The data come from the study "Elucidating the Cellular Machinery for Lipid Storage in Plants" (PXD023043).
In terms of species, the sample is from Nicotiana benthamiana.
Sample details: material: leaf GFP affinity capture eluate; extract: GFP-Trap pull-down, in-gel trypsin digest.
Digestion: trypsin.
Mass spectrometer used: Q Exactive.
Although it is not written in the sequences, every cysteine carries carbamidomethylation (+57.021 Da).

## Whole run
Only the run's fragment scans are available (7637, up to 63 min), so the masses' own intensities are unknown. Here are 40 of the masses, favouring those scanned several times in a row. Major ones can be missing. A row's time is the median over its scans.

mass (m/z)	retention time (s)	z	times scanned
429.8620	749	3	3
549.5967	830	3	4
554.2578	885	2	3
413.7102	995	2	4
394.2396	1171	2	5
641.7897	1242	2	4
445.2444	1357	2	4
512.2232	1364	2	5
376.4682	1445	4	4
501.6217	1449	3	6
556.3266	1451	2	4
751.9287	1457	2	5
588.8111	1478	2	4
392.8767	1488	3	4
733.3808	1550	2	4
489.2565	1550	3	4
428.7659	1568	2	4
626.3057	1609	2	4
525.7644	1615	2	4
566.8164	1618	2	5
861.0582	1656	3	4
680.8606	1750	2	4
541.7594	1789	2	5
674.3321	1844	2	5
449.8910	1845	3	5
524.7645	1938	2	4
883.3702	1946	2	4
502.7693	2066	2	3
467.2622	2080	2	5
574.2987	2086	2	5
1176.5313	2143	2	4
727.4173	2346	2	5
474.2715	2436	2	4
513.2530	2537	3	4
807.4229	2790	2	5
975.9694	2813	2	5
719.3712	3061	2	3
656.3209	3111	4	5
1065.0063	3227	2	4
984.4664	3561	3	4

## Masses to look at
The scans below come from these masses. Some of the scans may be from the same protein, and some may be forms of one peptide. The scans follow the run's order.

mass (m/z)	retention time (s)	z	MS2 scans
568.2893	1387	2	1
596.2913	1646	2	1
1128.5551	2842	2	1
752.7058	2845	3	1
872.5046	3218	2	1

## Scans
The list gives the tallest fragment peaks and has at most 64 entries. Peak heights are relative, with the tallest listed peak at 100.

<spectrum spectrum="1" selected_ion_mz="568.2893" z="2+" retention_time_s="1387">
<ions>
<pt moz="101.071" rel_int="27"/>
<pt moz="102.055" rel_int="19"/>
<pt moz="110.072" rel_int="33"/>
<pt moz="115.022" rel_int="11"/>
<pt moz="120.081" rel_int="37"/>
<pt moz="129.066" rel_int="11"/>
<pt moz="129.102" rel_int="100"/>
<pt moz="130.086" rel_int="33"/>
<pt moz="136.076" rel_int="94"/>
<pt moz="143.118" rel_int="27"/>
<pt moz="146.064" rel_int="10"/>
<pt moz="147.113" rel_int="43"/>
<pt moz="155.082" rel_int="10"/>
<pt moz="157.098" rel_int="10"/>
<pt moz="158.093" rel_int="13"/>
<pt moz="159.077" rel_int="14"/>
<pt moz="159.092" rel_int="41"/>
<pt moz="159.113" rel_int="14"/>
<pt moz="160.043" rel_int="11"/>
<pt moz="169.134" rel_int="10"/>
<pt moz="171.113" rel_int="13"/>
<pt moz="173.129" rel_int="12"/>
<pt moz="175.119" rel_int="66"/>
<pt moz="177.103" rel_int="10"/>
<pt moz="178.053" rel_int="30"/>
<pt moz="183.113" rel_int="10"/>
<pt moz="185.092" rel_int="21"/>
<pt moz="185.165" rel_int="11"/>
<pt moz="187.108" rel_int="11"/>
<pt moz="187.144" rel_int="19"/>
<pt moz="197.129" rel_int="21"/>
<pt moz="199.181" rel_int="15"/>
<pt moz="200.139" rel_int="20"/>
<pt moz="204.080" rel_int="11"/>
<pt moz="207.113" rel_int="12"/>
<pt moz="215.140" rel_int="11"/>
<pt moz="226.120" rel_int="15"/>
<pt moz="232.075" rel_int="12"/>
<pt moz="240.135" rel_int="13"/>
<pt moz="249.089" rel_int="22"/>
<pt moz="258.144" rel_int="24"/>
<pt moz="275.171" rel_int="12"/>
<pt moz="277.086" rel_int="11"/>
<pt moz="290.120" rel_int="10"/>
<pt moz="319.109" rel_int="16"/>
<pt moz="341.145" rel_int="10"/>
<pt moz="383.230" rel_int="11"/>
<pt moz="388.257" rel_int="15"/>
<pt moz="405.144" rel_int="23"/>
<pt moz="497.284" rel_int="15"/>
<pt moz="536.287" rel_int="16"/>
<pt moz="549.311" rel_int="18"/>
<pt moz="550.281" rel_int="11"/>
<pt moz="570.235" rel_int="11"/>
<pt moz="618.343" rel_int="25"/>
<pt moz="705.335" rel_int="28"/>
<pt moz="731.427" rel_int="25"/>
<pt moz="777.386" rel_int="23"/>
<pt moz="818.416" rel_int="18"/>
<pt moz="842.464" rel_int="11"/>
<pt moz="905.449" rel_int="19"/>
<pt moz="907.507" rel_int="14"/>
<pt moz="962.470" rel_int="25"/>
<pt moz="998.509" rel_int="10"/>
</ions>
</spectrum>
Putative peptide: M(ox)EQLTELQK (near certain, 99%)
Protein: Protein TIC110, chloroplastic-like isoform X1 (LOC107776992, A0AC58U974, Nicotiana tabacum)
Peak labels: y1-H2O = 129.102, y1 = 147.113, y1-NH3 = 130.086, imm Q = 101.071, y6 = 731.427, y5 = 618.343, y2-NH3 = 258.144, b3 = 405.144, a2 = 249.089, imm E = 102.055, parent-CH4SO²⁺ = 536.287, y3 = 388.257, y2 = 275.171, y7-NH3 = 842.464, b2 = 277.086, b3-CH4SO = 341.145

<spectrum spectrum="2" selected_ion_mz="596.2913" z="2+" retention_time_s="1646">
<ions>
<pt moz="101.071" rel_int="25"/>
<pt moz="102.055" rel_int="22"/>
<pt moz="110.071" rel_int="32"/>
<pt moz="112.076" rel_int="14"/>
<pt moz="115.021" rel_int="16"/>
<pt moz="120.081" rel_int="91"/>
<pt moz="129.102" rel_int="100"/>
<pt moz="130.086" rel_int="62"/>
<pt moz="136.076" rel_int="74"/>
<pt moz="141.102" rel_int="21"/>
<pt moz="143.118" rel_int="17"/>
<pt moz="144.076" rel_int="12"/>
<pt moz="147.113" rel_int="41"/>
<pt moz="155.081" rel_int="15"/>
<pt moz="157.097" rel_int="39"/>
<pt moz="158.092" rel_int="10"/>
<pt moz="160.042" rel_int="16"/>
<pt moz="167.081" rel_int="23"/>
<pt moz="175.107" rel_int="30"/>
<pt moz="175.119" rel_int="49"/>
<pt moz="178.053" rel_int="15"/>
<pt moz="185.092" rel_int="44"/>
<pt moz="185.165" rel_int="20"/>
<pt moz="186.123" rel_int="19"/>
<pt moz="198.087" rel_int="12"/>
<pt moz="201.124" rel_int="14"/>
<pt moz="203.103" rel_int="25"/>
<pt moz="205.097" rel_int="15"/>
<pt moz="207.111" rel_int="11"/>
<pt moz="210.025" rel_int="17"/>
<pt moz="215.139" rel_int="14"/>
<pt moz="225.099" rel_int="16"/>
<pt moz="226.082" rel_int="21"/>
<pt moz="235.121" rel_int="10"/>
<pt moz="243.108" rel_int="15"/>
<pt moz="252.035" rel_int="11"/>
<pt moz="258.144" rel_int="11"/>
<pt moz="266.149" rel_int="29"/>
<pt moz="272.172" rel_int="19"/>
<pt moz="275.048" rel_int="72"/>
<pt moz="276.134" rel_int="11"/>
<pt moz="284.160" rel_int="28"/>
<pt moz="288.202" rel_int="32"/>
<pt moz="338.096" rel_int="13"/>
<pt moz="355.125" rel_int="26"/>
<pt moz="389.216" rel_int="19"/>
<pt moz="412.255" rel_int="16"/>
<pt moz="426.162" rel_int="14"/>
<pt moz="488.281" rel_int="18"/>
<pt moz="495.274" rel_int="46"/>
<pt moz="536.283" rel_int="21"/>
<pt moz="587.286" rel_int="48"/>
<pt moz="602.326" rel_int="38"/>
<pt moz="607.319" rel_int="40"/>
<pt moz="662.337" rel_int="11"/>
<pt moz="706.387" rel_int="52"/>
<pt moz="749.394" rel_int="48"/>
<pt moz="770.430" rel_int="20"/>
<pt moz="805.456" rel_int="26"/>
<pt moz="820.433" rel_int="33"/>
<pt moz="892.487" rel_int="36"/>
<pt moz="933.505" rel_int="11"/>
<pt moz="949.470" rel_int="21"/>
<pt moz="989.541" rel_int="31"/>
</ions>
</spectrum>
Putative peptide: QNEAFNAELR (near certain, 99%)
Protein: Protein TIC110, chloroplastic-like isoform X1 (LOC107776992, A0AC58U974, Nicotiana tabacum)
Peak labels: imm F = 120.081, y1 = 175.119, parent-H2O²⁺ = 587.286, y6 = 749.394, y5 = 602.326, y7 = 820.433, y2 = 288.202, b3-NH3 = 355.125, a1 = 101.071, imm E = 102.055, y8 = 949.470, b2-NH3 = 226.082, y4 = 488.281, b2-H2O = 225.099, b2 = 243.108, b4-NH3 = 426.162, y1-NH3 = 158.092
Likely co-fragmented peptide: TTPSVVAFNQK (2+), giving y1 = 147.113, b2 = 203.103, y3 = 389.216, y4 = 536.283, y5 = 607.319, y6 = 706.387, y7 = 805.456, y8 = 892.487, y9 = 989.541

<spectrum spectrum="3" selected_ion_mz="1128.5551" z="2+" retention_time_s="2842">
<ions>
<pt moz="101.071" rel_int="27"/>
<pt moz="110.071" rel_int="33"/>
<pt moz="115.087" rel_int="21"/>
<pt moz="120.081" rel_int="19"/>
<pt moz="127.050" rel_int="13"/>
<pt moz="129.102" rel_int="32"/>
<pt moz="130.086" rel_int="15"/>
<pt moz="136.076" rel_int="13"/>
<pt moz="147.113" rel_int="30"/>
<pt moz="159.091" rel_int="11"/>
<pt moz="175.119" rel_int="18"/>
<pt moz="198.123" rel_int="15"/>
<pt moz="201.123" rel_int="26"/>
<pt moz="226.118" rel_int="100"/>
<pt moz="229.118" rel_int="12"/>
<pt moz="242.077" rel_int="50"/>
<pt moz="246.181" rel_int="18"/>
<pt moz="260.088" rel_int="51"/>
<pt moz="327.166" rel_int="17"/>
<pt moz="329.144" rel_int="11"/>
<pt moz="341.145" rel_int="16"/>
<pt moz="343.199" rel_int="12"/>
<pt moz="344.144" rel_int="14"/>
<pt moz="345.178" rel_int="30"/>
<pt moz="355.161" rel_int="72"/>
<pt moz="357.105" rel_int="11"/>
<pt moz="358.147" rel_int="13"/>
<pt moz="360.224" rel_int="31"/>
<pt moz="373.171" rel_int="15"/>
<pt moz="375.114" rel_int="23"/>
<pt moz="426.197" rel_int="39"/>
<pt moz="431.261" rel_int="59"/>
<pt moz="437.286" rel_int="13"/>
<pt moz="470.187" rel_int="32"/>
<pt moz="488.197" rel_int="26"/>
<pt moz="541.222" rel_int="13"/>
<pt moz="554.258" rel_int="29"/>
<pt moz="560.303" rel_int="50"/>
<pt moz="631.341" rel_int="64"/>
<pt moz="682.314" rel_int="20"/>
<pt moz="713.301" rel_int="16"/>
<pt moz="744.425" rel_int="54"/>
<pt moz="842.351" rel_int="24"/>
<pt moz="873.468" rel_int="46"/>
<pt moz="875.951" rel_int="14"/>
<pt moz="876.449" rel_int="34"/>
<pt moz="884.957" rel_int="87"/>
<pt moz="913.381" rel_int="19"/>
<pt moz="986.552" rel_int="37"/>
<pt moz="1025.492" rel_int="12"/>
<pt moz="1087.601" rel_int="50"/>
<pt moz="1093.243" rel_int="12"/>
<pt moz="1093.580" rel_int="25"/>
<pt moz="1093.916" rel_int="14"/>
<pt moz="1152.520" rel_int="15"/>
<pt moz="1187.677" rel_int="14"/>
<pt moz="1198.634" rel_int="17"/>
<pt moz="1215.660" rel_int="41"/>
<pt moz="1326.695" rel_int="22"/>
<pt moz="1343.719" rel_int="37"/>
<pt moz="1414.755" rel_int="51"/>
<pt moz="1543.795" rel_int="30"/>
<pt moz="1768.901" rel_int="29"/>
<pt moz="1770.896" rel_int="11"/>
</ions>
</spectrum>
Putative peptide: GSDIDPQEAQQTLELAEANVK (near certain, 99%)
Protein: ATP synthase epsilon chain, chloroplastic (atpE, Q3C1J6, Nicotiana sylvestris)
Peak labels: internal PQ = 226.118, y16²⁺ = 884.957, b4-H2O = 355.161, y6 = 631.341, y4 = 431.261, y7 = 744.425, y13 = 1414.755, b3 = 260.088, y10 = 1087.601, y5 = 560.303, b3-H2O = 242.077, y8 = 873.468, y11 = 1215.660, internal PQEA = 426.197, y12 = 1343.719, y9 = 986.552, y16-NH3²⁺ = 876.449, b5-H2O = 470.187, y1-H2O = 129.102, y3 = 360.224, a4 = 345.178, y14 = 1543.795, y1 = 147.113, y16 = 1768.901, internal PQEAQ = 554.258, imm Q = 101.071, b5 = 488.197, internal DI-CO = 201.123, b8 = 842.351, y12-NH3 = 1326.695, internal PQEAQQ = 682.314, b9 = 913.381, y2 = 246.181, y11-NH3 = 1198.634, internal DPQ = 341.145, internal PQ-CO = 198.123, y1-NH3 = 130.086, b4 = 373.171, internal DID = 344.144, y16-H2O²⁺ = 875.951, b2-H2O = 127.050, internal DI = 229.118, y3-NH3 = 343.199, internal QEA = 329.144

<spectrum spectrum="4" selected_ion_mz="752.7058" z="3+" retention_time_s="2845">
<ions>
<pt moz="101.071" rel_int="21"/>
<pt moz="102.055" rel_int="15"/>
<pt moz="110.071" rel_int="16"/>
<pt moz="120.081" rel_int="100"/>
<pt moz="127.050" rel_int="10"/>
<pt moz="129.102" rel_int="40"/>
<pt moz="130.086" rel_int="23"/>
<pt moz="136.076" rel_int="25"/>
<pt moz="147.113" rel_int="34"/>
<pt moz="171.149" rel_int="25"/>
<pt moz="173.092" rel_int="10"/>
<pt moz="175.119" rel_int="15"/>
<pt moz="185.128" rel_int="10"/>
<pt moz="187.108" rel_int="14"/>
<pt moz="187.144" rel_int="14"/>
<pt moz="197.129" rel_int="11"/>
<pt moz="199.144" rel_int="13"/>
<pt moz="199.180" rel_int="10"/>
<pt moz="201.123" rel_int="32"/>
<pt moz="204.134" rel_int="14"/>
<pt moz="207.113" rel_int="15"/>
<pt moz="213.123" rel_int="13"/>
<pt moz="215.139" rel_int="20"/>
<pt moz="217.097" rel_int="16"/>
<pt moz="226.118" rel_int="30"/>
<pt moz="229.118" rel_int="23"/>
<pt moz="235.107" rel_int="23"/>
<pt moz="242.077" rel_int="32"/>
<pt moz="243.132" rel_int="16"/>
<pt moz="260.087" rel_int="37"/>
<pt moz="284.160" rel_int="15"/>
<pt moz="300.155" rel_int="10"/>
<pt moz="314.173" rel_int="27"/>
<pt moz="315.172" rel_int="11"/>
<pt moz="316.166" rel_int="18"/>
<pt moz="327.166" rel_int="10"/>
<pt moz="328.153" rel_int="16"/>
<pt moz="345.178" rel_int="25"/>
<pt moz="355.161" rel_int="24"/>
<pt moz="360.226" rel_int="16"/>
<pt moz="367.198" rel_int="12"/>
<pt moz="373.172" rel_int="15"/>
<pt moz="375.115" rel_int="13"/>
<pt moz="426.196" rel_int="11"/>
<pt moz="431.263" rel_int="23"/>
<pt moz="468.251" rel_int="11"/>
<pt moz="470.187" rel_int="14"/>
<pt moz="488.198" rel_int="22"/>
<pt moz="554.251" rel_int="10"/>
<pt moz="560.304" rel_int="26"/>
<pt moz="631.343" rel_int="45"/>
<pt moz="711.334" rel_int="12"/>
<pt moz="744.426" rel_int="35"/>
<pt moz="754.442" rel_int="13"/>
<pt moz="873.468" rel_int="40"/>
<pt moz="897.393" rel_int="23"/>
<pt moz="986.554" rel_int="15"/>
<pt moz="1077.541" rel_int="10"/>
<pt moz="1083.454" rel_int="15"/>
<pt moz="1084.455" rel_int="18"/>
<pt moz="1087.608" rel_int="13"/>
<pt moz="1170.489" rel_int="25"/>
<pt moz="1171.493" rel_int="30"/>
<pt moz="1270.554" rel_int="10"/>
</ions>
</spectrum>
Same neutral mass as scan 3, at another charge and at about the same time. Recurring here: scan 3's y3, y4, y5, y6, y7, y8, y9 and y10.
Putative peptide: GSDIDPQEAQQTLELAEANVK (near certain, 99%)
Protein: ATP synthase epsilon chain, chloroplastic (atpE, Q3C1J6, Nicotiana sylvestris)
Peak labels: y6 = 631.343, y1-H2O = 129.102, y8 = 873.468, b3 = 260.087, y7 = 744.426, y1 = 147.113, b3-H2O = 242.077, internal ELA = 314.173, y5 = 560.304, a4 = 345.178, b4-H2O = 355.161, y4 = 431.263, y1-NH3 = 130.086, b5 = 488.198, imm Q = 101.071, y3 = 360.226, imm E = 102.055, y9 = 986.554, b4 = 373.172, b5-H2O = 470.187, y10 = 1087.608, internal PQEA = 426.196, b2-H2O = 127.050, b12 = 1270.554
Likely co-fragmented peptide: FSVSGEGEGDATYGK (2+), giving y2 = 204.134, b2 = 235.107, y3 = 367.198, y7 = 711.334, y9 = 897.393, y11 = 1083.454, y12 = 1170.489

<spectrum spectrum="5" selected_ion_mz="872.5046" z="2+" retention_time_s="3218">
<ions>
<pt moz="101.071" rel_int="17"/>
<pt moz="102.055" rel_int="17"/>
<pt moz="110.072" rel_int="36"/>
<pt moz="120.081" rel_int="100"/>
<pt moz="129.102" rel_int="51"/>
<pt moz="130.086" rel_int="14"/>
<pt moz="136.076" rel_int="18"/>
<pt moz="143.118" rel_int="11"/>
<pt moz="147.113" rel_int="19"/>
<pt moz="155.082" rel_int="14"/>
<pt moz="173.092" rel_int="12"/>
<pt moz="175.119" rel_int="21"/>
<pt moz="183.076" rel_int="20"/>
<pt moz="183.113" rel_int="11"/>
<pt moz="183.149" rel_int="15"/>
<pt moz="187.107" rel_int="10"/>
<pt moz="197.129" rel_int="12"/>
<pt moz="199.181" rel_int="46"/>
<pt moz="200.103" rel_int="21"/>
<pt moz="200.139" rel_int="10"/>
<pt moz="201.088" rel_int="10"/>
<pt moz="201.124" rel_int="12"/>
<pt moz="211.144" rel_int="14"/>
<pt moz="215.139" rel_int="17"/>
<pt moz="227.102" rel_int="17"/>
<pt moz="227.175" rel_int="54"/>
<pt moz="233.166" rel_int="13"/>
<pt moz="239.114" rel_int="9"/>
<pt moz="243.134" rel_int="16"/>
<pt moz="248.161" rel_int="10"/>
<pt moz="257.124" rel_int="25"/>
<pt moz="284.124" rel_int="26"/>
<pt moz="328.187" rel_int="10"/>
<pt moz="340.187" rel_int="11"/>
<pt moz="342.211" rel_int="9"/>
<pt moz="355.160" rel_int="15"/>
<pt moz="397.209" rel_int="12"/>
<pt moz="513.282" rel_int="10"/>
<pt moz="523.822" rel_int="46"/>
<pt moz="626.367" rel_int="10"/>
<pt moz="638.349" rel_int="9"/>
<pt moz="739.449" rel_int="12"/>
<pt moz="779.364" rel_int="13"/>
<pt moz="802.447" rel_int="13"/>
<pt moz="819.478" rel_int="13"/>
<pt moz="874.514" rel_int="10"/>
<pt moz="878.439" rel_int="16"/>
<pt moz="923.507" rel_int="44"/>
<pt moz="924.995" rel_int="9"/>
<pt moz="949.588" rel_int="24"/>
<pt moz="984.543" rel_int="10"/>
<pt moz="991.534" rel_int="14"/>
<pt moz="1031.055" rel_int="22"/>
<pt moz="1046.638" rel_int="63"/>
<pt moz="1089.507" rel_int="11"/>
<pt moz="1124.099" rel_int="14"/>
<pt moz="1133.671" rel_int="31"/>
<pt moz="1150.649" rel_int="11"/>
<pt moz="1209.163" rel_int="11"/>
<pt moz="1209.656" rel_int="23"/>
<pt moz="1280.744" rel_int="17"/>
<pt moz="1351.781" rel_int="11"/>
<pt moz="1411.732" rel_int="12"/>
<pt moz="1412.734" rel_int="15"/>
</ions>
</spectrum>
Putative peptide: unidentified

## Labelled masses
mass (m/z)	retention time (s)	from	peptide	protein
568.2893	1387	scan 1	M(ox)EQLTELQK	Protein TIC110, chloroplastic-like isoform X1 (A0AC58U974)
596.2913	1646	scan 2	QNEAFNAELR	Protein TIC110, chloroplastic-like isoform X1 (A0AC58U974)
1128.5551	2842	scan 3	GSDIDPQEAQQTLELAEANVK	atpE
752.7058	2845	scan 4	GSDIDPQEAQQTLELAEANVK	atpE
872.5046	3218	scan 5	not assigned	-

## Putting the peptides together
- Scans 1 and 2: 2 peptides of Protein TIC110, chloroplastic-like isoform X1 (LOC107776992, A0AC58U974, Nicotiana tabacum). These scans cover residues 186-195 and 800-808 of its 1016 residues.